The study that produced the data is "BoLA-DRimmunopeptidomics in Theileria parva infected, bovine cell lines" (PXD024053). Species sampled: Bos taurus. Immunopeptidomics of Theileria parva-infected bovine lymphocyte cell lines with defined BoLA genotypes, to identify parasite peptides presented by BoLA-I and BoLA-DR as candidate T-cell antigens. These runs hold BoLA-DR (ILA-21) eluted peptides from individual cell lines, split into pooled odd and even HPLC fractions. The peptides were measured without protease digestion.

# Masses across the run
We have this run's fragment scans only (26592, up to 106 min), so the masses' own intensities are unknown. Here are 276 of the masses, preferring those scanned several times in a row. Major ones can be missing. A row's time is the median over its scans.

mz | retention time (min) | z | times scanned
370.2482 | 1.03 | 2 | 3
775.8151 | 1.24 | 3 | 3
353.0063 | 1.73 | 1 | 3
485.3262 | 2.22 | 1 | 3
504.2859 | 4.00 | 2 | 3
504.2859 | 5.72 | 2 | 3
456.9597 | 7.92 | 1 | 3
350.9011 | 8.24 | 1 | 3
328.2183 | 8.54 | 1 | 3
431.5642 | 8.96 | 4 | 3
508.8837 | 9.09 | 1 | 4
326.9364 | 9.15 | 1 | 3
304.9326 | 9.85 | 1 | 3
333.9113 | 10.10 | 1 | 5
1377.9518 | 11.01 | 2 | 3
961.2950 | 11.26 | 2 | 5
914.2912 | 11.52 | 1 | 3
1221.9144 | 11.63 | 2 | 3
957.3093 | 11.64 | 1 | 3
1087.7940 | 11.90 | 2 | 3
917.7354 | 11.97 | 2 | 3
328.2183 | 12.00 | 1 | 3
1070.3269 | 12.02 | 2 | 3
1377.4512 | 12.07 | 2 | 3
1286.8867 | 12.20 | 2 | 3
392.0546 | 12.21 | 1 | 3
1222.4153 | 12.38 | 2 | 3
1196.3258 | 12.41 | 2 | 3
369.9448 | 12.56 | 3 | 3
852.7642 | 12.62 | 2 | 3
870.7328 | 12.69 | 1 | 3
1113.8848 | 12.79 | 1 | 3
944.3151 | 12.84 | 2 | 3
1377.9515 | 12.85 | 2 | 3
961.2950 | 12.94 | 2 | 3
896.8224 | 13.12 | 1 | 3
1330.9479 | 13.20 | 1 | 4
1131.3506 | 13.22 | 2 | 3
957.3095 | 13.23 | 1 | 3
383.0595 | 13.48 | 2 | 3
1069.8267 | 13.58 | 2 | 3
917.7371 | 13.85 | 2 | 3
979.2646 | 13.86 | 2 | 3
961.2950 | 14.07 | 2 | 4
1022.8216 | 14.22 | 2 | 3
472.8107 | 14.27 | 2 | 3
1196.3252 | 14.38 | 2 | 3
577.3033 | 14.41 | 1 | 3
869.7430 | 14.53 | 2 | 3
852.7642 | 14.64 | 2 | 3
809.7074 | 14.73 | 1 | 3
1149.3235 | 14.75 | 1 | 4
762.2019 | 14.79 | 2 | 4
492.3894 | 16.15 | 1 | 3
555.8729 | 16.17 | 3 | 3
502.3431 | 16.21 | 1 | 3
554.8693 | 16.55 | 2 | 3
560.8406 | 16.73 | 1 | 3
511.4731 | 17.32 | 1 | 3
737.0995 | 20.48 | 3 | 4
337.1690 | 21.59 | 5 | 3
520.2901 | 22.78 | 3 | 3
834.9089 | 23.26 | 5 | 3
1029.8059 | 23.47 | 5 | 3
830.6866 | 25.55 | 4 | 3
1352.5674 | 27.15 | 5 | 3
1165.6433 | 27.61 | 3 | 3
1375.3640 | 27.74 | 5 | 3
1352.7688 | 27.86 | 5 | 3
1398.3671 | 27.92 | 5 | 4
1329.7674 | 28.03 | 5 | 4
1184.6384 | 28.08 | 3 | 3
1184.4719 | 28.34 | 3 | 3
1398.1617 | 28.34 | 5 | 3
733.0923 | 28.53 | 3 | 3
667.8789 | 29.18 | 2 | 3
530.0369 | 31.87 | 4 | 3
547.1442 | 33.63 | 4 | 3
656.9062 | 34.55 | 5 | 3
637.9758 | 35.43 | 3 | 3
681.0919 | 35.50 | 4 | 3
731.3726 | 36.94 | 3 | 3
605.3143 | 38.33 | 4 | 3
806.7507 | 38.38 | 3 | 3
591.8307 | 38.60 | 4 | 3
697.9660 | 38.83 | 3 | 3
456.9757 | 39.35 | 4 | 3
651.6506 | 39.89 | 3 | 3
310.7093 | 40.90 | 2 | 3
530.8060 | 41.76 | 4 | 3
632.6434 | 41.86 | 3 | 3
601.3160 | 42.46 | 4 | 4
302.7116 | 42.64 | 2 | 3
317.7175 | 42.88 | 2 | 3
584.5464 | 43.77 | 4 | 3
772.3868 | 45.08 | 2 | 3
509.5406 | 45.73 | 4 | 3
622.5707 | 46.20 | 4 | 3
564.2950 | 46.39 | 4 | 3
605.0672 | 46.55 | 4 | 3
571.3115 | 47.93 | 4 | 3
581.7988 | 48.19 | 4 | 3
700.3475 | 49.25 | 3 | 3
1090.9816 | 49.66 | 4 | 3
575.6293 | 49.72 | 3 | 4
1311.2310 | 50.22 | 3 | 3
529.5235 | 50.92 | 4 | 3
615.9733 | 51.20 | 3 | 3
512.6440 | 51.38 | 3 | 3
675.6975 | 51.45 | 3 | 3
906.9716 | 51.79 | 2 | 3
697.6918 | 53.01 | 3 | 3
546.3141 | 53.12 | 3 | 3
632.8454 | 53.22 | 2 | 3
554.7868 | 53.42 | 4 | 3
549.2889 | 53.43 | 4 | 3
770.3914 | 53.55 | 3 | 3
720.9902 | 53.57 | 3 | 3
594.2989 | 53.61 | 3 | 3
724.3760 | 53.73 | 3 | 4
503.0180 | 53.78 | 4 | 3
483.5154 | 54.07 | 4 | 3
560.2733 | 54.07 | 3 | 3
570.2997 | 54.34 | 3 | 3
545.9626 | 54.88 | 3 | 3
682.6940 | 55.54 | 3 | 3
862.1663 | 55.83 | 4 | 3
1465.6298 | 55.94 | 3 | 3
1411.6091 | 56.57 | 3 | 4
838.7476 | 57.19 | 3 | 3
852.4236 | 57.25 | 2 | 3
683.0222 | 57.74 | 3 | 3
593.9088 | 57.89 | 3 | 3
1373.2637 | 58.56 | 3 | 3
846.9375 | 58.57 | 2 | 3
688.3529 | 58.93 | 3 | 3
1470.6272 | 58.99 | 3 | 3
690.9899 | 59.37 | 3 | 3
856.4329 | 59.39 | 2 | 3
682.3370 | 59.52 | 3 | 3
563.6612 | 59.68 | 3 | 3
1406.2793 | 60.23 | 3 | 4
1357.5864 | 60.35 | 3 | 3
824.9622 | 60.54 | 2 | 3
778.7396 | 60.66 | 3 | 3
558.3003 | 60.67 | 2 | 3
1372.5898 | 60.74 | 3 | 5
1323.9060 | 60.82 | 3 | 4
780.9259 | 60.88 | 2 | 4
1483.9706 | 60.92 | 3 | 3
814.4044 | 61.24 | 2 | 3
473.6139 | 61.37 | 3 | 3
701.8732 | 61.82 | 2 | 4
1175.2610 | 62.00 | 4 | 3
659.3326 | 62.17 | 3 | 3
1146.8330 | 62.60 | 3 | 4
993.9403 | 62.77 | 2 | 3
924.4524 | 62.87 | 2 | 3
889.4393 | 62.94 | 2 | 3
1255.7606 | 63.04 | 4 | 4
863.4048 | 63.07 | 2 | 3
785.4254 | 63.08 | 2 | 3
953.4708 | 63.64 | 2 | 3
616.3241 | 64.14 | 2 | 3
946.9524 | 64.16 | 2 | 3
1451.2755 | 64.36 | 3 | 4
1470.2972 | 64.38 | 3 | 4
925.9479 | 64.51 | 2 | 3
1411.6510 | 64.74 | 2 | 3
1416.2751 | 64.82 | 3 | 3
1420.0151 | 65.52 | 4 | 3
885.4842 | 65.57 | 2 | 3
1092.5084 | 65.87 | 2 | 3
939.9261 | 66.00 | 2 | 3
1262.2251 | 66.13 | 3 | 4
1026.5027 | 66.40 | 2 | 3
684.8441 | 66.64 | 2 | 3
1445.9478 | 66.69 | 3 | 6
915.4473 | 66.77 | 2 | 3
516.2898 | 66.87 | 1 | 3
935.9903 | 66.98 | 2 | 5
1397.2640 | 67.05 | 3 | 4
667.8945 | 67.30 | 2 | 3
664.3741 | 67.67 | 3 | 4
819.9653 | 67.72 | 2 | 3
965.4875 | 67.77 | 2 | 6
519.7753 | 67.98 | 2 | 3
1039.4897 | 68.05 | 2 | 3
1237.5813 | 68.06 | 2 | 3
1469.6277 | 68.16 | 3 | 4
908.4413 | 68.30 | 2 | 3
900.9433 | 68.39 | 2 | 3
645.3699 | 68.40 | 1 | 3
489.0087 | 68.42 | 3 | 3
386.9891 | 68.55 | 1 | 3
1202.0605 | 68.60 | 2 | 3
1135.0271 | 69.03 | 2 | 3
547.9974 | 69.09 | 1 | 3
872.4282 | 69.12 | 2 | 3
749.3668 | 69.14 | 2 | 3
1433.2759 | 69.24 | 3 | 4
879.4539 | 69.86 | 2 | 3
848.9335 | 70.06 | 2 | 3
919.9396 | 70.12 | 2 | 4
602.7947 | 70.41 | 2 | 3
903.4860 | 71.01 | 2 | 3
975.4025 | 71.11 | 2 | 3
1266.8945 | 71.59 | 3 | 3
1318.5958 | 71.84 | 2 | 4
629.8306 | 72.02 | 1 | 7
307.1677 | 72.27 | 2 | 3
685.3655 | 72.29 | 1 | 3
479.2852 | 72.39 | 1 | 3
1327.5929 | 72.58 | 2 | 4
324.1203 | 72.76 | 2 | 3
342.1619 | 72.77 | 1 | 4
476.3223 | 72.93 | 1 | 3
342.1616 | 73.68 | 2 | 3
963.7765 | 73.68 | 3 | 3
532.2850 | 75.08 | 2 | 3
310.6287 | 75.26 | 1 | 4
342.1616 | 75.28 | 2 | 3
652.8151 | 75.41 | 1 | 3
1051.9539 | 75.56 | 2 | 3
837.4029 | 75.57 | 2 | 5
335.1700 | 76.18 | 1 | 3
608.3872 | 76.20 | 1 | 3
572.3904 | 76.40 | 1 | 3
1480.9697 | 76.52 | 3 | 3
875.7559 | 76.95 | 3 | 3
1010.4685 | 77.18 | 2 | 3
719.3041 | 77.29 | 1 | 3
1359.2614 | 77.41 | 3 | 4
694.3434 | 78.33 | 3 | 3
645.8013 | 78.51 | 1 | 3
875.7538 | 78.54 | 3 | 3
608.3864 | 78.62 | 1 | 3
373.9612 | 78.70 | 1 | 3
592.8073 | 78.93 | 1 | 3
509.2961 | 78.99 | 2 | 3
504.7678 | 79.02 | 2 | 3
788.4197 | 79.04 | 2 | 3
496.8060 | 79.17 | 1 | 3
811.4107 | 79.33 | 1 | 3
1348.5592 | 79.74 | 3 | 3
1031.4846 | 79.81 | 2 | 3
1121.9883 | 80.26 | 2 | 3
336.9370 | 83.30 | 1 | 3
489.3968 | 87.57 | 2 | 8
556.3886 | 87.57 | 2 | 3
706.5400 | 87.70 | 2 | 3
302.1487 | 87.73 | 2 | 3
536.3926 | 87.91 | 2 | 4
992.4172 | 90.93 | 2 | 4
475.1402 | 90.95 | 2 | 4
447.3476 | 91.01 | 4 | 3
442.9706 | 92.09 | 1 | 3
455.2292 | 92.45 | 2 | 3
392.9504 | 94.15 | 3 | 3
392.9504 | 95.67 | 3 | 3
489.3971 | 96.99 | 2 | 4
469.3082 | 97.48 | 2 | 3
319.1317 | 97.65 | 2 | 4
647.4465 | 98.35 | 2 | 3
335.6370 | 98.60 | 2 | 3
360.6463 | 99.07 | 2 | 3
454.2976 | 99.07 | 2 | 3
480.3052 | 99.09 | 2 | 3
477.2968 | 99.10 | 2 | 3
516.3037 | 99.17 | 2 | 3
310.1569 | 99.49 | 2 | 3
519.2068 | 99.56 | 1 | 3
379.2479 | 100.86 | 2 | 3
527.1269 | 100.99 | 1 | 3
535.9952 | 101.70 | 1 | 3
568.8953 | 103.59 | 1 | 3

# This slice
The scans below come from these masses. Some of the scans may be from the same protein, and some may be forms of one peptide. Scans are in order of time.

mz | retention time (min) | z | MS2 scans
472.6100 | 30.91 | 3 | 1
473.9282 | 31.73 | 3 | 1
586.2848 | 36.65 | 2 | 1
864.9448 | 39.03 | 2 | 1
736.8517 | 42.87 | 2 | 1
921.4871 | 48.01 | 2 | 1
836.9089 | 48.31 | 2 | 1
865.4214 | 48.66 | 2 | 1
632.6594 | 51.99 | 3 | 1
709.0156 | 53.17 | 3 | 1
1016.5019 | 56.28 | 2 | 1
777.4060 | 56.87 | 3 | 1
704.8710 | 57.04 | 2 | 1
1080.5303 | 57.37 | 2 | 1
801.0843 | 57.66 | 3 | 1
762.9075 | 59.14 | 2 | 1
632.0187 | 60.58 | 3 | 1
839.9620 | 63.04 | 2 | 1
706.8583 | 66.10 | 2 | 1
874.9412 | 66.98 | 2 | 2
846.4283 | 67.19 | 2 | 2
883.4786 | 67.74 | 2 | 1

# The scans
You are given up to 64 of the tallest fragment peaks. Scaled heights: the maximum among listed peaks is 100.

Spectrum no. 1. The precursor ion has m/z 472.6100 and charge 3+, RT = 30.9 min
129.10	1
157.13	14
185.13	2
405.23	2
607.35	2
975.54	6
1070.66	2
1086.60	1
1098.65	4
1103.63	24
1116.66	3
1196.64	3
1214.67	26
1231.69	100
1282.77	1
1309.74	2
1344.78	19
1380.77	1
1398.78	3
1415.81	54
Peptide call: AIQKMTRVRVVD (0.90)
From: Large ribosomal subunit protein uL14m (MRPL14, Q1JQ99)
Ion assignments: 1231.69 -> y10; 1415.81 -> precursor; 1214.67 -> y10-NH3; 1103.63 -> y9; 1344.78 -> y11; 157.13 -> a2; 975.54 -> y8; 185.13 -> b2; 607.35 -> y10-H2O^2; 1282.77 -> b11; 1086.60 -> y9-NH3

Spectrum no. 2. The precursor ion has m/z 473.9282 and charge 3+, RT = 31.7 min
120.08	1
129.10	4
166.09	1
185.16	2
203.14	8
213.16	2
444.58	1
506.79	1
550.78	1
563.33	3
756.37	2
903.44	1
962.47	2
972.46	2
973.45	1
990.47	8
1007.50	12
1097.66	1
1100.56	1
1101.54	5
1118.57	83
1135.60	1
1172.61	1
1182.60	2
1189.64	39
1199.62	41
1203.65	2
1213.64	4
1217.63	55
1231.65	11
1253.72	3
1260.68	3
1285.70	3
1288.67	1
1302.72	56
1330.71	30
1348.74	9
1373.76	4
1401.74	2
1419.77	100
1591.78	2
Peptide call: RQREGEFSKVLA (0.99)
From: Large ribosomal subunit protein uL14m (MRPL14, Q1JQ99)
Ion assignments: 1419.77 -> precursor; 1118.57 -> b9; 1302.72 -> a11; 1217.63 -> b10; 1199.62 -> b10-H2O; 1189.64 -> a10; 1330.71 -> b11; 203.14 -> y2; 990.47 -> b8; 1101.54 -> b9-NH3; 756.37 -> b6; 185.16 -> internal VL-CO; 972.46 -> b8-H2O; 213.16 -> internal VL; 550.78 -> b9-H2O^2; 903.44 -> b7; 120.08 -> F immonium; 1100.56 -> b9-H2O; 973.45 -> b8-NH3

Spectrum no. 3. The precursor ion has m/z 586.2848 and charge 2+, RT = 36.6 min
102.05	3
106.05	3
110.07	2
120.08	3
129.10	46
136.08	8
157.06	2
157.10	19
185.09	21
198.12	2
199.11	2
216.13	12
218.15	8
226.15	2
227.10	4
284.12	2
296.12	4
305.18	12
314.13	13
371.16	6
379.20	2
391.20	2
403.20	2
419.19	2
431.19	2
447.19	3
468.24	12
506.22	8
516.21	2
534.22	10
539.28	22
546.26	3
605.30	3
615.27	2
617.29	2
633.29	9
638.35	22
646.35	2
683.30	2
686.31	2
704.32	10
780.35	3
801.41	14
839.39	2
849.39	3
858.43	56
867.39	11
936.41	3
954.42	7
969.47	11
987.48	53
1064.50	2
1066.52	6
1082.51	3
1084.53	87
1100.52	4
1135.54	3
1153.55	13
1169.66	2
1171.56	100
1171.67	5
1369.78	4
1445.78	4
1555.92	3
Peptide call: SPEGYVAYSKA (0.99)
From: Transferrin receptor protein 1 (TFRC, A0AAA9U1C1)
Ion assignments: 1171.56 -> precursor; 1084.53 -> y10; 858.43 -> y8; 987.48 -> y9; 539.28 -> y5; 638.35 -> y6; 185.09 -> b2; 157.10 -> a2; 801.41 -> y7; 314.13 -> b3; 305.18 -> y3; 216.13 -> internal SK; 468.24 -> y4; 867.39 -> b8; 969.47 -> y9-H2O; 534.22 -> b5; 704.32 -> b7; 633.29 -> b6; 218.15 -> y2; 506.22 -> a5; 136.08 -> Y immonium; 954.42 -> b9; 1066.52 -> y10-H2O; 371.16 -> b4; 227.10 -> internal PE; 296.12 -> b3-H2O; 102.05 -> E immonium; 546.26 -> internal PEGYV; 447.19 -> internal PEGY; 1082.51 -> b10; 936.41 -> b9-H2O; 605.30 -> a6; 1064.50 -> b10-H2O; 379.20 -> internal YSK; 199.11 -> internal PE-CO; 516.21 -> b5-H2O; 615.27 -> b6-H2O; 686.31 -> b7-H2O; 391.20 -> internal GYVA; 617.29 -> internal PEGYVA; 284.12 -> internal PEG; 198.12 -> internal SK-H2O; 839.39 -> a8

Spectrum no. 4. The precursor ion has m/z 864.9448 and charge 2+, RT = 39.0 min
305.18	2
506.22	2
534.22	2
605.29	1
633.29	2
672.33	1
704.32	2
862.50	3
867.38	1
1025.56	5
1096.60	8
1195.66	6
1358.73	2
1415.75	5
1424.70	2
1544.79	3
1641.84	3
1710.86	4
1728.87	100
Relative to scan 3, the neutral mass is about 557.32 Da heavier. Shared peaks include that scan's b5, b6, b7 and b8. Shifted by that mass: that scan's y3 to 862.50 (y9 here), y4 to 1025.56 (y10 here), y5 to 1096.60 (y11 here), y6 to 1195.66 (y12 here), y7 to 1358.73 (y13 here).
Peptide call: SPEGYVAYSKAATVTGK (0.99)
From: Transferrin receptor protein 1 (TFRC, A0AAA9U1C1)
Ion assignments: 1728.87 -> precursor; 1096.60 -> y11; 1195.66 -> y12; 1415.75 -> y14; 1025.56 -> y10; 1544.79 -> y15; 1641.84 -> y16; 862.50 -> y9; 534.22 -> b5; 633.29 -> b6; 1358.73 -> y13; 506.22 -> a5; 305.18 -> y3; 704.32 -> b7; 1424.70 -> b14; 605.29 -> a6; 867.38 -> b8

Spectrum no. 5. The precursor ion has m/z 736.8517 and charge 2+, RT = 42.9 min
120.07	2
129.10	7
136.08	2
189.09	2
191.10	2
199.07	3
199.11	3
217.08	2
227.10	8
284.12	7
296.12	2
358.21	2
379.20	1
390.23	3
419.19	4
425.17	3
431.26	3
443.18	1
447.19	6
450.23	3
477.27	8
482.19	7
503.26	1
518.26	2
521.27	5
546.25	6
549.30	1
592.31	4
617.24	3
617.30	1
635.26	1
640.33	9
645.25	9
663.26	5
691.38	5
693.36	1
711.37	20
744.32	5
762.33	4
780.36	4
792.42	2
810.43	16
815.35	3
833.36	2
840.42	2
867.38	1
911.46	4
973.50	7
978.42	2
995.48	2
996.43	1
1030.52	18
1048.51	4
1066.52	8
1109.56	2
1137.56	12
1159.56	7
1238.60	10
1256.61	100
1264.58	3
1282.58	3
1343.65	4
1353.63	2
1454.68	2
Peptide call: ESPEGYVAYSKAAT (0.99)
From: Transferrin receptor protein 1 (TFRC, A0AAA9U1C1)
Ion assignments: 1256.61 -> y12; 711.37 -> y7; 1030.52 -> y10; 810.43 -> y8; 1238.60 -> y12-H2O; 640.33 -> y6; 645.25 -> b6-H2O; 477.27 -> y5; 227.10 -> internal PE; 973.50 -> y9; 1159.56 -> y11; 482.19 -> b5-H2O; 284.12 -> internal PEG; 447.19 -> internal PEGY; 546.25 -> internal PEGYV; 744.32 -> b7-H2O; 663.26 -> b6; 762.33 -> b7; 1343.65 -> y13; 815.35 -> b8-H2O; 450.23 -> internal AYSK; 390.23 -> y4; 199.11 -> internal PE-CO; 1264.58 -> b12-H2O; 199.07 -> b2-H2O; 425.17 -> b4-H2O; 296.12 -> b3-H2O; 189.09 -> a2; 217.08 -> b2; 833.36 -> b8; 136.08 -> Y immonium; 978.42 -> b9-H2O; 191.10 -> y2; 120.07 -> y1; 792.42 -> y8-H2O; 1353.63 -> b13; 358.21 -> internal SKAA; 635.26 -> a6; 996.43 -> b9; 443.18 -> b4; 693.36 -> y7-H2O; 379.20 -> internal YSK

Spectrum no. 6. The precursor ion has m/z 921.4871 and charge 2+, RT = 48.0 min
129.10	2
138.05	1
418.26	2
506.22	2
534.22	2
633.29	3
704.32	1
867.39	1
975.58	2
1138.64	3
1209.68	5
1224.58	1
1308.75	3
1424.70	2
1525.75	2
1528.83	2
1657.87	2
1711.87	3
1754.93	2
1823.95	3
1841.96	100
Against scan 4, the neutral mass is about 113.08 Da heavier. Shared peaks include scan 4's b5, b6, b7, b8 and b14. Shifted by that mass: that scan's y3 to 418.26 (y4 here), y9 to 975.58 (y10 here), y10 to 1138.64 (y11 here), y11 to 1209.68 (y12 here), y12 to 1308.75 (y13 here).
Peptide call: SPEGYVAYSKAATVTGKL (0.99)
From: Transferrin receptor protein 1 (TFRC, A0AAA9U1C1)
Ion assignments: 1841.96 -> precursor; 1209.68 -> y12; 1308.75 -> y13; 1138.64 -> y11; 633.29 -> b6; 1657.87 -> y16; 975.58 -> y10; 1528.83 -> y15; 1424.70 -> b14; 534.22 -> b5; 418.26 -> y4; 1525.75 -> b15; 506.22 -> a5; 1754.93 -> y17; 1224.58 -> b12; 867.39 -> b8; 704.32 -> b7

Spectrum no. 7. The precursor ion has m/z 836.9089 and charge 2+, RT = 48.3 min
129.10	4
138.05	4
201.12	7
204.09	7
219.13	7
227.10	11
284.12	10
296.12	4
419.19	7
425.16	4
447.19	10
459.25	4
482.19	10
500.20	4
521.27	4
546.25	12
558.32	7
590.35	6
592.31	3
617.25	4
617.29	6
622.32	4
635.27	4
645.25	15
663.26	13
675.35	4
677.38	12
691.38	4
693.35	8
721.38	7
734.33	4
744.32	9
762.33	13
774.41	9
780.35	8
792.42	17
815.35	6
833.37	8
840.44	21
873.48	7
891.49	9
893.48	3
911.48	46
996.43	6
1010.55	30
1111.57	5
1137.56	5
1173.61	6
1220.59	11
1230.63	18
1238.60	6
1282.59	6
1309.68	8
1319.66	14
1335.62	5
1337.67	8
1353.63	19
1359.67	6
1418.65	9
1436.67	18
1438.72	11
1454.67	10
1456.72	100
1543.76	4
Against scan 5, this peptide measures about 200.11 Da heavier. The peaks in common include that scan's b6, b7, b8, b9 and b13. Shifted by that mass: scan 5's y4 to 590.35 (y6 here), y5 to 677.38 (y7 here), y6 to 840.44 (y8 here), y7 to 911.48 (y9 here), y8 to 1010.55 (y10 here).
Peptide call: ESPEGYVAYSKAATVT (0.99)
From: Transferrin receptor protein 1 (TFRC, A0AAA9U1C1)
Ion assignments: 1456.72 -> y14; 911.48 -> y9; 1010.55 -> y10; 840.44 -> y8; 1353.63 -> b13; 1436.67 -> b14-H2O; 1230.63 -> y12; 645.25 -> b6-H2O; 762.33 -> b7; 663.26 -> b6; 677.38 -> y7; 546.25 -> internal PEGYV; 1438.72 -> y14-H2O; 227.10 -> internal PE; 284.12 -> internal PEG; 447.19 -> internal PEGY; 1454.67 -> b14; 482.19 -> b5-H2O; 744.32 -> b7-H2O; 833.37 -> b8; 201.12 -> y2-H2O; 219.13 -> y2; 1359.67 -> y13; 996.43 -> b9; 815.35 -> b8-H2O; 1173.61 -> y11; 617.29 -> internal PEGYVA; 590.35 -> y6; 1282.59 -> b12; 1335.62 -> b13-H2O; 296.12 -> b3-H2O; 425.16 -> b4-H2O; 500.20 -> b5; 1543.76 -> y15; 635.27 -> a6; 734.33 -> a7; 893.48 -> y9-H2O

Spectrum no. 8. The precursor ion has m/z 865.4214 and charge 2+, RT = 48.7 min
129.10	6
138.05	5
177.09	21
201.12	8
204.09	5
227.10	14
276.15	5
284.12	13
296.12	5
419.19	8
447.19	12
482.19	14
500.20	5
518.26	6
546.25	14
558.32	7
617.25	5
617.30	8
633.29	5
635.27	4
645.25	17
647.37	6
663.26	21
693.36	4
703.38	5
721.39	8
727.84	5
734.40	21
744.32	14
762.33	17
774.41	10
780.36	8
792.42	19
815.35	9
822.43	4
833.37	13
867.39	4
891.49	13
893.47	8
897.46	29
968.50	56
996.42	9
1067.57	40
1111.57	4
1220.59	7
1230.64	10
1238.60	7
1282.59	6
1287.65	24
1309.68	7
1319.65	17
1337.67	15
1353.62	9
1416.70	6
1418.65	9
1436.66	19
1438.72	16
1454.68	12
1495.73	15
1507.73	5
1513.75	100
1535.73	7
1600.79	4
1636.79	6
Against scan 7, the neutral mass is about 57.02 Da heavier. Shared peaks include that scan's b5, b6, b7, b8, b9, b12, b13 and b14. Shifted by that mass: scan 7's y2 to 276.15 (y3 here), y6 to 647.37 (y7 here), y7 to 734.40 (y8 here), y8 to 897.46 (y9 here), y9 to 968.50 (y10 here).
Peptide call: ESPEGYVAYSKAATVTG (0.99)
From: Transferrin receptor protein 1 (TFRC, A0AAA9U1C1)
Ion assignments: 1513.75 -> y15; 968.50 -> y10; 1067.57 -> y11; 897.46 -> y9; 1287.65 -> y13; 734.40 -> y8; 177.09 -> y2; 663.26 -> b6; 1436.66 -> b14-H2O; 645.25 -> b6-H2O; 762.33 -> b7; 1495.73 -> y15-H2O; 482.19 -> b5-H2O; 227.10 -> internal PE; 546.25 -> internal PEGYV; 744.32 -> b7-H2O; 284.12 -> internal PEG; 833.37 -> b8; 1454.68 -> b14; 447.19 -> internal PEGY; 1230.64 -> y12; 996.42 -> b9; 815.35 -> b8-H2O; 1353.62 -> b13; 201.12 -> internal TV; 1535.73 -> b15-H2O; 647.37 -> y7; 1636.79 -> b16-H2O; 1416.70 -> y14; 1282.59 -> b12; 276.15 -> y3; 633.29 -> b12-NH3^2; 296.12 -> b3-H2O; 500.20 -> b5; 727.84 -> b14^2; 1600.79 -> y16; 635.27 -> a6

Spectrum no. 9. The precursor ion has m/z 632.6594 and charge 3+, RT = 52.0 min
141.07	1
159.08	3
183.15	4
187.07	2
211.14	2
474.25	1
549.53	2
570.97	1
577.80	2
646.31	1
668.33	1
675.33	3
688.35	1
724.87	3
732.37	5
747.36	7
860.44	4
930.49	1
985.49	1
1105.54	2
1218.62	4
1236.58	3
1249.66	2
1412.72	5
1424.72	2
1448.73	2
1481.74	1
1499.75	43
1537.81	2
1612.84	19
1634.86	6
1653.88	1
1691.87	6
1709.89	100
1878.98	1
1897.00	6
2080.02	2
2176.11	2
Peptide call: GEPLSYTRFSLARQVDG (0.90)
From: Transferrin receptor protein 1 (TFRC, A0AAA9U1C1)
Ion assignments: 1709.89 -> y15; 1499.75 -> y13; 1612.84 -> y14; 1691.87 -> y15-H2O; 1412.72 -> y12; 183.15 -> internal PL-CO; 159.08 -> a2; 187.07 -> b2; 211.14 -> internal PL; 1249.66 -> y11; 1481.74 -> y13-H2O

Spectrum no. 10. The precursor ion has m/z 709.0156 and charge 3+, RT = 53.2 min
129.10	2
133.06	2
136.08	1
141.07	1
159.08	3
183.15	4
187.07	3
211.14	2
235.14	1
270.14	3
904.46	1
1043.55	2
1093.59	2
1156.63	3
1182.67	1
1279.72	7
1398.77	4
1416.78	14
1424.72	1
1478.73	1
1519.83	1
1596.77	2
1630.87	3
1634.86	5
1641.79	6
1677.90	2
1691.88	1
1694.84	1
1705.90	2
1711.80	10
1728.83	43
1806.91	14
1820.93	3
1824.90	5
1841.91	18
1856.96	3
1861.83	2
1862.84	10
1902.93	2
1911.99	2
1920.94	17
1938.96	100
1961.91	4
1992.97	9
Compared with scan 9, the neutral mass is about 229.07 Da heavier. Shared peaks include scan 9's b2. Moved by the same mass: that scan's y11 to 1478.73 (y13 here), y12 to 1641.79 (y14 here), y13 to 1728.83 (y15 here), y14 to 1841.91 (y16 here), y15 to 1938.96 (y17 here).
Peptide call: GEPLSYTRFSLARQVDGDN (0.99)
From: Transferrin receptor protein 1 (TFRC, A0AAA9U1C1)
Ion assignments: 1938.96 -> y17; 1728.83 -> y15; 1841.91 -> y16; 1920.94 -> y17-H2O; 1711.80 -> y15-NH3; 1992.97 -> b18; 1641.79 -> y14; 1824.90 -> y16-NH3; 183.15 -> internal PL-CO; 159.08 -> a2; 1820.93 -> b16; 187.07 -> b2; 133.06 -> y1; 211.14 -> internal PL; 1705.90 -> b15; 1677.90 -> a15; 136.08 -> Y immonium; 1478.73 -> y13; 904.46 -> b8
Probably co-isolated: DHQVIHHILPTEPLPEPGP (3+), giving 270.14 -> y3; 1093.59 -> b9; 1630.87 -> b14; 1856.96 -> b16

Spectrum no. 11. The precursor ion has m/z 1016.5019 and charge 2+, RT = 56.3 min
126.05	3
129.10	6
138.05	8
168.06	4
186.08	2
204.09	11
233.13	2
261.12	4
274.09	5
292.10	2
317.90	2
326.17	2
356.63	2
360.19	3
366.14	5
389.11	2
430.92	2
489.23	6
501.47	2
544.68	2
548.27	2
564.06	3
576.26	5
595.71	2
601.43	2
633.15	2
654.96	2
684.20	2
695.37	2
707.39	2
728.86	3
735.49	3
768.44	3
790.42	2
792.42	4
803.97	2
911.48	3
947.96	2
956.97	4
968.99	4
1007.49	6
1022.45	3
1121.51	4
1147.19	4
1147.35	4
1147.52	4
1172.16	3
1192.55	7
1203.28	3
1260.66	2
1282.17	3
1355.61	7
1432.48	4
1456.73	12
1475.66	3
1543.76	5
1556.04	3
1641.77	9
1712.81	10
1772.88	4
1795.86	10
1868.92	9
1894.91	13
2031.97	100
Against scan 7, the neutral mass is about 359.19 Da heavier. The peaks in common include scan 7's y9, y14 and y15. Moved by the same mass: scan 7's b6 to 1022.45 (b9 here), b7 to 1121.51 (b10 here), b8 to 1192.55 (b11 here), b9 to 1355.61 (b12 here), b12 to 1641.77 (b15 here).
Peptide call: YPVESPEGYVAYSKAATVT (0.99)
From: Transferrin receptor protein 1 (TFRC, A0AAA9U1C1)
Ion assignments: 2031.97 -> precursor; 1894.91 -> b18-H2O; 1456.73 -> y14; 1795.86 -> b17-H2O; 1712.81 -> b16; 1641.77 -> b15; 1868.92 -> y18; 1192.55 -> b11; 1355.61 -> b12; 489.23 -> b4; 1007.49 -> precursor-H2O^2; 1543.76 -> y15; 576.26 -> b5; 261.12 -> b2; 956.97 -> b18^2; 1121.51 -> b10; 1022.45 -> b9; 728.86 -> y14^2; 911.48 -> y9; 360.19 -> b3; 548.27 -> a5; 233.13 -> a2; 326.17 -> internal PVE; 947.96 -> b18-H2O^2

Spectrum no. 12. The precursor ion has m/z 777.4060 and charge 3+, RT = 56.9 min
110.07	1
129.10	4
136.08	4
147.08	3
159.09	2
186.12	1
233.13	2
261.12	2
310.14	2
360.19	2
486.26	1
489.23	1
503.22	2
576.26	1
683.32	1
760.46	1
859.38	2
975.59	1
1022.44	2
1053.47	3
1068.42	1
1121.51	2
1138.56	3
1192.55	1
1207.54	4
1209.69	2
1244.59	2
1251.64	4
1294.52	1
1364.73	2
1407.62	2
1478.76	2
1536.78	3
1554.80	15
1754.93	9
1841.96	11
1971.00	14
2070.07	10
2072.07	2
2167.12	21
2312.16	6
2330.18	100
Against scan 11, the neutral mass is about 298.21 Da heavier. Recurring here: scan 11's b2, b3, b4, b5, b9, b10 and b11. Shifted by that mass: scan 11's y9 to 1209.69 (y12 here), y14 to 1754.93 (y17 here), y15 to 1841.96 (y18 here), y18 to 2167.12 (y21 here).
Peptide call: YPVESPEGYVAYSKAATVTGKL (0.99)
From: Transferrin receptor protein 1 (TFRC, A0AAA9U1C1)
Ion assignments: 2330.18 -> precursor; 2167.12 -> y21; 1971.00 -> y19; 1841.96 -> y18; 2070.07 -> y20; 1754.93 -> y17; 136.08 -> Y immonium; 261.12 -> b2; 233.13 -> a2; 1209.69 -> y12; 859.38 -> b8; 1121.51 -> b10; 1022.44 -> b9; 360.19 -> b3; 489.23 -> b4; 1192.55 -> b11; 576.26 -> b5; 975.59 -> y10; 760.46 -> y8

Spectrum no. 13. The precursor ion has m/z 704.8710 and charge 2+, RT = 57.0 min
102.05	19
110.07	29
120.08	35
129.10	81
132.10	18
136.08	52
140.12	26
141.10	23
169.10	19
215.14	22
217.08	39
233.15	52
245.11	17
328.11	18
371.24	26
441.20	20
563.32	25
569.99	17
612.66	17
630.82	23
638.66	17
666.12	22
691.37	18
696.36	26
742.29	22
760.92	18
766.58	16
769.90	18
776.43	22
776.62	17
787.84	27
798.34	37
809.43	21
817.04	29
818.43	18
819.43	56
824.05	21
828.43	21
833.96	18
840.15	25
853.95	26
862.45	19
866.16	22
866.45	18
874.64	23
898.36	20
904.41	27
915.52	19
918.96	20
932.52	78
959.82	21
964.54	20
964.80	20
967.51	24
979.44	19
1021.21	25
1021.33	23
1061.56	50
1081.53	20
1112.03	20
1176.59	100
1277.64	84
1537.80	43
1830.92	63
Peptide call: GKLTYQQIEDTL (0.99)
From: EF-hand calcium binding domain 14 (EFCAB14, E1BKH6)
Ion assignments: 1176.59 -> b10; 1277.64 -> b11; 932.52 -> b8; 819.43 -> b7; 233.15 -> y2; 136.08 -> Y immonium; 1061.56 -> b9; 563.32 -> b5; 215.14 -> y2-H2O; 169.10 -> b2-NH3; 102.05 -> E immonium; 132.10 -> y1; 691.37 -> b6

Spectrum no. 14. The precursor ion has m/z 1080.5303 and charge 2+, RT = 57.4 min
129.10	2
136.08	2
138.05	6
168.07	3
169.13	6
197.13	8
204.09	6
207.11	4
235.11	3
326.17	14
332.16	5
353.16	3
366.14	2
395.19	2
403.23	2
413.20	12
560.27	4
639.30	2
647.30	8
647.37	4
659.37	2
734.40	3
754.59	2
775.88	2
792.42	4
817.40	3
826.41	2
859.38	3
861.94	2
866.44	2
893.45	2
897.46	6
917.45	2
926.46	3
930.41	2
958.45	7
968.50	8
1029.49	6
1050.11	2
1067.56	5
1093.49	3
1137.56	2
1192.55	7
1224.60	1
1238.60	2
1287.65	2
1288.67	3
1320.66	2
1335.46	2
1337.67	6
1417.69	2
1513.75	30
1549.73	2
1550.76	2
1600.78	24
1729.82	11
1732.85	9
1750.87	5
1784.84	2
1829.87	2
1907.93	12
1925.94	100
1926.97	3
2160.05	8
Relative to scan 8, this peptide measures about 430.22 Da heavier. Shared peaks include scan 8's y7, y8, y9, y10, y11, y13, y15 and y16. Moved by the same mass: scan 8's b5 to 930.41 (b9 here), b6 to 1093.49 (b10 here), b7 to 1192.55 (b11 here).
Peptide call: AYPVESPEGYVAYSKAATVTG (0.99)
From: Transferrin receptor protein 1 (TFRC, A0AAA9U1C1)
Ion assignments: 1925.94 -> y19; 1513.75 -> y15; 1600.78 -> y16; 326.17 -> internal PVE; 1907.93 -> y19-H2O; 413.20 -> internal PVES; 1729.82 -> y17; 968.50 -> y10; 647.30 -> b6; 197.13 -> internal PV; 2160.05 -> precursor; 1192.55 -> b11; 897.46 -> y9; 169.13 -> internal PV-CO; 1067.56 -> y11; 332.16 -> b3; 207.11 -> a2; 560.27 -> b5; 647.37 -> y7; 734.40 -> y8; 235.11 -> b2; 1093.49 -> b10; 639.30 -> internal PVESPE; 136.08 -> Y immonium; 930.41 -> b9; 1287.65 -> y13

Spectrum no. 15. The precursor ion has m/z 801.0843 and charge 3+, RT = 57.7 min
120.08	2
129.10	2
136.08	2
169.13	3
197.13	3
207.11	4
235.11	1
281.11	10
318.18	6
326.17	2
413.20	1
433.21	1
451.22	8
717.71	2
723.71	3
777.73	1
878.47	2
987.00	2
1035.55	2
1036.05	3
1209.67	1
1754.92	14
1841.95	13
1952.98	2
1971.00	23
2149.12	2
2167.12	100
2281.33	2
Compared with scan 12, the neutral mass is about 71.03 Da heavier. The peaks in common include scan 12's y12, y17, y18, y19 and y21.
Peptide call: AYPVESPEGYVAYSKAATVTGKL (0.90)
From: Transferrin receptor protein 1 (TFRC, A0AAA9U1C1)
Ion assignments: 2167.12 -> y21; 1971.00 -> y19; 1754.92 -> y17; 1841.95 -> y18; 207.11 -> a2; 169.13 -> internal PV-CO; 1036.05 -> y20^2 isotope; 197.13 -> internal PV; 136.08 -> Y immonium; 2149.12 -> y21-H2O; 1952.98 -> y19-H2O; 326.17 -> internal PVE; 1035.55 -> y20^2; 235.11 -> b2; 1209.67 -> y12; 413.20 -> internal PVES

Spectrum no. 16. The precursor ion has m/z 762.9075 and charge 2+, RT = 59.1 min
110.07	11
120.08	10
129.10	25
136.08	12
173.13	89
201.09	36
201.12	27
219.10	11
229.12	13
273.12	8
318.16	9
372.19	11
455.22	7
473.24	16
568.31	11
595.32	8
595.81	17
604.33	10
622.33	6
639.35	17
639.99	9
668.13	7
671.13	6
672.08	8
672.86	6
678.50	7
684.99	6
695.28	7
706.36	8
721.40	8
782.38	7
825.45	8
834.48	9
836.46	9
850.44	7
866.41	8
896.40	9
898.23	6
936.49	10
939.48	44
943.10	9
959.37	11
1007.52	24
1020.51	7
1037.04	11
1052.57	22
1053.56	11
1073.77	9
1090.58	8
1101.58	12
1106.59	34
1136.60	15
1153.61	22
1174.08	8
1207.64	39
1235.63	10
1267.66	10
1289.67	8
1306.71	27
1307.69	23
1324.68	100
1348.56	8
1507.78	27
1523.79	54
Peptide call: SIGNTLNSVHLAVEA (0.99)
From: EF-hand calcium binding domain 14 (EFCAB14, E1BKH6)
Ion assignments: 1324.68 -> y13; 173.13 -> a2; 939.48 -> y9; 1207.64 -> b12; 201.09 -> y2-H2O; 201.12 -> b2; 1306.71 -> b13; 1052.57 -> y10; 1153.61 -> y11; 639.35 -> y6; 595.81 -> b12-NH3^2; 473.24 -> b5; 1136.60 -> b11; 229.12 -> internal VE; 568.31 -> b6-H2O; 219.10 -> y2; 110.07 -> H immonium; 372.19 -> b4; 604.33 -> b12^2; 1267.66 -> y12; 318.16 -> y3; 1289.67 -> b13-NH3; 825.45 -> y8; 595.32 -> b12-H2O^2; 273.12 -> internal GNT; 455.22 -> b5-H2O

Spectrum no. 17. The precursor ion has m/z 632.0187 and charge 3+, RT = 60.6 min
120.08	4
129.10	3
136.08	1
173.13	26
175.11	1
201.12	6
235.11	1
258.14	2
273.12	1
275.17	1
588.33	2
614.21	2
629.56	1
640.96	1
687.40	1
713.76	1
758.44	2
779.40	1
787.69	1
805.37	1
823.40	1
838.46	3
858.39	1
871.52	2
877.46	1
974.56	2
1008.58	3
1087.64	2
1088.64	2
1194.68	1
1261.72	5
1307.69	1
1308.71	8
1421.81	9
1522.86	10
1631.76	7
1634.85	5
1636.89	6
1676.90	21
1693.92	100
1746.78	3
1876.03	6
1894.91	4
Against scan 16, this peptide measures about 369.23 Da heavier. Shared peaks include that scan's b2. Shifted by that mass: that scan's y2 to 588.33 (y5 here), y3 to 687.40 (y6 here), y6 to 1008.58 (y9 here), y8 to 1194.68 (y11 here), y9 to 1308.71 (y12 here).
Peptide call: SIGNTLNSVHLAVEAIQK (0.99)
From: EF-hand calcium binding domain 14 (EFCAB14, E1BKH6)
Ion assignments: 1693.92 -> y16; 173.13 -> a2; 1676.90 -> y16-NH3; 1522.86 -> y14; 1421.81 -> y13; 1308.71 -> y12; 201.12 -> b2; 1636.89 -> y15; 838.46 -> y16-H2O^2; 129.10 -> y1-H2O; 1008.58 -> y9; 758.44 -> y7; 871.52 -> y8; 258.14 -> b3; 588.33 -> y5; 1194.68 -> y11; 687.40 -> y6; 275.17 -> y2; 273.12 -> internal GNT

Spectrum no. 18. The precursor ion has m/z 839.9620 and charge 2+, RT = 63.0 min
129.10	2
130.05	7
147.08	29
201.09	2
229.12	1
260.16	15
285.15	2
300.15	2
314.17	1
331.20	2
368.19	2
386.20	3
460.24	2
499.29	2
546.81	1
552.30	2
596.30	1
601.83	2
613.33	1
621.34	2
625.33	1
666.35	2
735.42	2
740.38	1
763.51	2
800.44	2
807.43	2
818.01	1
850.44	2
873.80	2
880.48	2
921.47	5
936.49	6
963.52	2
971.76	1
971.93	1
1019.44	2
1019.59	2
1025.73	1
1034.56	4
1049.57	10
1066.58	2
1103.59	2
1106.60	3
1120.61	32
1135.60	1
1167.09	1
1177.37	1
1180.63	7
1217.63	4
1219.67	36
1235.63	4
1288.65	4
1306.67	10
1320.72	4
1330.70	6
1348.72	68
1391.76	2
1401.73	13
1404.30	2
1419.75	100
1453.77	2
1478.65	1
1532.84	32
Peptide call: IGNTLNSVHLAVEAIQ (0.99)
From: EF-hand calcium binding domain 14 (EFCAB14, E1BKH6)
Ion assignments: 1419.75 -> b14; 1348.72 -> b13; 1219.67 -> b12; 1532.84 -> b15; 1120.61 -> b11; 147.08 -> y1; 260.16 -> y2; 1401.73 -> b14-H2O; 1049.57 -> b10; 1180.63 -> y11; 130.05 -> y1-NH3; 1330.70 -> b13-H2O; 936.49 -> b9; 1320.72 -> a13; 386.20 -> b4; 300.15 -> internal AVE; 1391.76 -> a14; 368.19 -> b4-H2O; 460.24 -> y4; 1103.59 -> b11-NH3; 666.35 -> b13-NH3^2; 552.30 -> b11-NH3^2; 285.15 -> b3; 880.48 -> y8; 331.20 -> y3; 601.83 -> b12-NH3^2; 1066.58 -> y10; 499.29 -> b5; 201.09 -> internal EA; 613.33 -> b6; 314.17 -> y3-NH3; 229.12 -> internal VE; 596.30 -> b6-NH3

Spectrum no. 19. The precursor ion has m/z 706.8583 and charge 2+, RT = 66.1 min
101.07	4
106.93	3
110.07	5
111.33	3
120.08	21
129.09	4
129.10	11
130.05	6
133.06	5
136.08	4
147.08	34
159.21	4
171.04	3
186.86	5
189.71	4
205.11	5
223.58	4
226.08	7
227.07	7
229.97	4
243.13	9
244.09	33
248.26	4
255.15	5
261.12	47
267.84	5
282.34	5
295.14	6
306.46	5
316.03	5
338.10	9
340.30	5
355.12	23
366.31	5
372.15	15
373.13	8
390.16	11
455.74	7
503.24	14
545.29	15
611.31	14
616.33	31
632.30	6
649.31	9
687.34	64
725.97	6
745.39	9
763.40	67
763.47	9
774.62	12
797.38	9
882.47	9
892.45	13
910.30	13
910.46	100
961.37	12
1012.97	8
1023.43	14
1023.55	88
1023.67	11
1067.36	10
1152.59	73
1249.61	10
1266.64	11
Peptide call: KDTSLAFFIENQ (0.99)
From: Transferrin receptor protein 1 (TFRC, A0AAA9U1C1)
Ion assignments: 910.46 -> b8; 1023.55 -> b9; 1152.59 -> b10; 763.40 -> b7; 261.12 -> y2; 147.08 -> y1; 244.09 -> y2-NH3; 616.33 -> b6; 120.08 -> F immonium; 372.15 -> y3-H2O; 545.29 -> b5; 503.24 -> y4; 892.45 -> b8-H2O; 390.16 -> y3; 1266.64 -> b11; 1249.61 -> b11-NH3; 243.13 -> internal IE; 882.47 -> a8; 797.38 -> y6; 745.39 -> b7-H2O; 373.13 -> y3-NH3; 455.74 -> b8^2; 632.30 -> y5-H2O; 130.05 -> y1-NH3; 295.14 -> internal FF; 101.07 -> Q immonium

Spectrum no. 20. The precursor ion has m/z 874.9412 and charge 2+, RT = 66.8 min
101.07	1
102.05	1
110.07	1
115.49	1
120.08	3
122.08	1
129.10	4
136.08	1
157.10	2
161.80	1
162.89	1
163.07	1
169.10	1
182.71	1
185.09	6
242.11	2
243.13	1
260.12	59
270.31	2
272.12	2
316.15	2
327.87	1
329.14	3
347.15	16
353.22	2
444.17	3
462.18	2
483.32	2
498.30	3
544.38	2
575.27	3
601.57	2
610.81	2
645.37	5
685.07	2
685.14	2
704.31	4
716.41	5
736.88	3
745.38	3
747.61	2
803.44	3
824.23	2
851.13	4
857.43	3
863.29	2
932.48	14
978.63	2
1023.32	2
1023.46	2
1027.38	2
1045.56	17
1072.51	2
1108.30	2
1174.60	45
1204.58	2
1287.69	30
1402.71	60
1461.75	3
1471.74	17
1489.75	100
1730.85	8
Peptide call: LDRIFASELELDSPSG (0.99)
From: Ubiquitin like modifier activating enzyme 7 (UBA7, F6Q4D3)
Ion assignments: 1489.75 -> b13; 1402.71 -> b12; 260.12 -> y3; 1174.60 -> b10; 1287.69 -> b11; 1471.74 -> b13-H2O; 1045.56 -> b9; 347.15 -> y4; 932.48 -> b8; 185.09 -> internal SP; 716.41 -> b6; 645.37 -> b5; 704.31 -> y7; 498.30 -> b4; 745.38 -> b13^2; 803.44 -> b7; 120.08 -> F immonium; 1461.75 -> a13; 444.17 -> y5-H2O; 575.27 -> y6; 329.14 -> y4-H2O; 157.10 -> internal SP-CO; 316.15 -> internal LDS; 242.11 -> y3-H2O; 462.18 -> y5; 272.12 -> internal SPS; 243.13 -> internal EL; 163.07 -> y2; 102.05 -> E immonium

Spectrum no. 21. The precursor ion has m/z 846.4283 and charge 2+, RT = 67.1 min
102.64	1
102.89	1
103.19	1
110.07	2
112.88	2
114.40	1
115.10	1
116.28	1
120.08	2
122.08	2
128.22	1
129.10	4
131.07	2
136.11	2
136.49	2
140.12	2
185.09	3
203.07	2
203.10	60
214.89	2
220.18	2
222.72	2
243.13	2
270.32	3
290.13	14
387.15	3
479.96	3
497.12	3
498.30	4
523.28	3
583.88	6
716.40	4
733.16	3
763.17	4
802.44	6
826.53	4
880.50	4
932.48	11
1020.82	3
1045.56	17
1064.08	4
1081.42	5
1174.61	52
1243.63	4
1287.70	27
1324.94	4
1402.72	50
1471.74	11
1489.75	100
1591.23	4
Relative to scan 20, the neutral mass is about 57.03 Da lighter. Recurring here: scan 20's b4, b6, b8, b9, b10, b11, b12 and b13. Moved by the same mass: that scan's y3 to 203.10 (y2 here), y4 to 290.13 (y3 here).
Peptide call: LDRIFASELELDSPS (0.99)
From: Ubiquitin like modifier activating enzyme 7 (UBA7, F6Q4D3)
Ion assignments: 1489.75 -> b13; 203.10 -> y2; 1174.61 -> b10; 1402.72 -> b12; 1287.70 -> b11; 1045.56 -> b9; 290.13 -> y3; 1471.74 -> b13-H2O; 932.48 -> b8; 498.30 -> b4; 716.40 -> b6; 523.28 -> b9^2; 387.15 -> y4-H2O; 185.09 -> y2-H2O; 243.13 -> internal EL; 120.08 -> F immonium; 203.07 -> internal DS

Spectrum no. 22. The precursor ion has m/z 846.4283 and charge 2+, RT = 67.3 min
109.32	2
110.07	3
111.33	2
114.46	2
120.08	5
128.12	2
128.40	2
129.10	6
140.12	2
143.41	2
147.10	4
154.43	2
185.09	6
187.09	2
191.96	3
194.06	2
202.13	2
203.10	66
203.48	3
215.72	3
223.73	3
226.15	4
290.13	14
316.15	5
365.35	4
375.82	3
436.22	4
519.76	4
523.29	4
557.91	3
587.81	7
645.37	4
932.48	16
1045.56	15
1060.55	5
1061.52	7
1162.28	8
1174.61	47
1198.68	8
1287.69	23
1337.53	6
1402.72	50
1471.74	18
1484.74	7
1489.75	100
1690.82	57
The same precursor as scan 21 and at about the same time. Shared peaks include scan 21's b9, b9^2, b10, b11, b12, b13, y2 and y3.
Peptide call: LDRIFASELELDSPS (0.99)
From: Ubiquitin like modifier activating enzyme 7 (UBA7, F6Q4D3)
Ion assignments: 1489.75 -> b13; 203.10 -> y2; 1402.72 -> b12; 1174.61 -> b10; 1287.69 -> b11; 1471.74 -> b13-H2O; 932.48 -> b8; 1045.56 -> b9; 290.13 -> y3; 587.81 -> b10^2; 185.09 -> y2-H2O; 120.08 -> F immonium; 316.15 -> internal LDS; 645.37 -> b5; 523.29 -> b9^2

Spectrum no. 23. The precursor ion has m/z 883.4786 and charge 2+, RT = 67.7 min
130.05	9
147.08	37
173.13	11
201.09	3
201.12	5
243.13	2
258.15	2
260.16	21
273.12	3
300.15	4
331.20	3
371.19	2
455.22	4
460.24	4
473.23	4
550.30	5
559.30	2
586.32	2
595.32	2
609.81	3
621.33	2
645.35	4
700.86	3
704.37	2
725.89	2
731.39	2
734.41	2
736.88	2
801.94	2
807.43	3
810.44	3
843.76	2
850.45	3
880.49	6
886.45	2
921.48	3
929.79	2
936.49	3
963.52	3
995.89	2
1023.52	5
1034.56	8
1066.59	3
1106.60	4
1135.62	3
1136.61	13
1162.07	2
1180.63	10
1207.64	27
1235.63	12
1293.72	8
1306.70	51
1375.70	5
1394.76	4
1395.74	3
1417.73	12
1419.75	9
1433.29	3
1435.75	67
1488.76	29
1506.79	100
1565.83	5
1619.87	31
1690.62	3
Against scan 18, the neutral mass is about 87.03 Da heavier. Shared peaks include scan 18's y1, y2, y3, y4, y8, y10 and y11. Shifted by that mass: that scan's b4 to 473.23 (b5 here), b5 to 586.32 (b6 here), b9 to 1023.52 (b10 here), b10 to 1136.61 (b11 here), b11 to 1207.64 (b12 here).
Peptide call: SIGNTLNSVHLAVEAIQ (0.99)
From: EF-hand calcium binding domain 14 (EFCAB14, E1BKH6)
Ion assignments: 1506.79 -> b15; 1435.75 -> b14; 1306.70 -> b13; 147.08 -> y1; 1619.87 -> b16; 1207.64 -> b12; 260.16 -> y2; 1136.61 -> b11; 1417.73 -> b14-H2O; 173.13 -> a2; 1180.63 -> y11; 130.05 -> y1-NH3; 1293.72 -> y12; 880.49 -> y8; 1565.83 -> y15; 201.12 -> b2; 1023.52 -> b10; 1394.76 -> y13; 645.35 -> b13-NH3^2; 460.24 -> y4; 300.15 -> internal AVE; 473.23 -> b5; 455.22 -> b5-H2O; 1066.59 -> y10; 331.20 -> y3; 810.44 -> b16^2; 201.09 -> internal EA; 273.12 -> internal GNT; 371.19 -> internal AVEA; 586.32 -> b6; 559.30 -> y5; 258.15 -> b3; 243.13 -> y2-NH3; 595.32 -> b12-H2O^2

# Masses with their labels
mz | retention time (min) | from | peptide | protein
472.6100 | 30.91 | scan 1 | AIQKMTRVRVVD | MRPL14
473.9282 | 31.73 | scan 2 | RQREGEFSKVLA | MRPL14
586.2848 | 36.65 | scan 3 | SPEGYVAYSKA | TFRC
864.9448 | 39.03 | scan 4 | SPEGYVAYSKAATVTGK | TFRC
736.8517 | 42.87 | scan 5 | ESPEGYVAYSKAAT | TFRC
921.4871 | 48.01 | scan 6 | SPEGYVAYSKAATVTGKL | TFRC
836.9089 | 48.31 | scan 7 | ESPEGYVAYSKAATVT | TFRC
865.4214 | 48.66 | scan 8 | ESPEGYVAYSKAATVTG | TFRC
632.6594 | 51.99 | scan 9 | GEPLSYTRFSLARQVDG | TFRC
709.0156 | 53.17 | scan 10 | GEPLSYTRFSLARQVDGDN | TFRC
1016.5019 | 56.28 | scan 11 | YPVESPEGYVAYSKAATVT | TFRC
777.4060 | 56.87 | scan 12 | YPVESPEGYVAYSKAATVTGKL | TFRC
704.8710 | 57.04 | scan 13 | GKLTYQQIEDTL | EFCAB14
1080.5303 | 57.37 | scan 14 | AYPVESPEGYVAYSKAATVTG | TFRC
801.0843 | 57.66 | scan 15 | AYPVESPEGYVAYSKAATVTGKL | TFRC
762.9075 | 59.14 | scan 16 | SIGNTLNSVHLAVEA | EFCAB14
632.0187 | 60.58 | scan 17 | SIGNTLNSVHLAVEAIQK | EFCAB14
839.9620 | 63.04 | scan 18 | IGNTLNSVHLAVEAIQ | EFCAB14
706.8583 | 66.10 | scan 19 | KDTSLAFFIENQ | TFRC
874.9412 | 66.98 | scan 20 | LDRIFASELELDSPSG | UBA7
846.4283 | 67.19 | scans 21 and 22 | LDRIFASELELDSPS | UBA7
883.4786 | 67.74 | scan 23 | SIGNTLNSVHLAVEAIQ | EFCAB14

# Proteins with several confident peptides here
- Scans 1 and 2: 2 peptides of Large ribosomal subunit protein uL14m (MRPL14, Q1JQ99). These scans cover residues 31-42 and 128-139 of its 145 residues.
- Scans 3, 4, 5, 6, 7, 8, 9, 10, 11, 12, 14, 15 and 19: 13 peptides of Transferrin receptor protein 1 (TFRC, A0AAA9U1C1). These scans cover residues 52-70, 205-216 and 256-278 of its 806 residues.
- Scans 13, 16, 17, 18 and 23: 5 peptides of EF-hand calcium binding domain 14 (EFCAB14, E1BKH6). These scans cover residues 196-213 and 451-462 of its 494 residues.
- Scans 20, 21 and 22: 2 peptides of Ubiquitin like modifier activating enzyme 7 (UBA7, F6Q4D3). These scans cover residues 763-778 of its 1001 residues.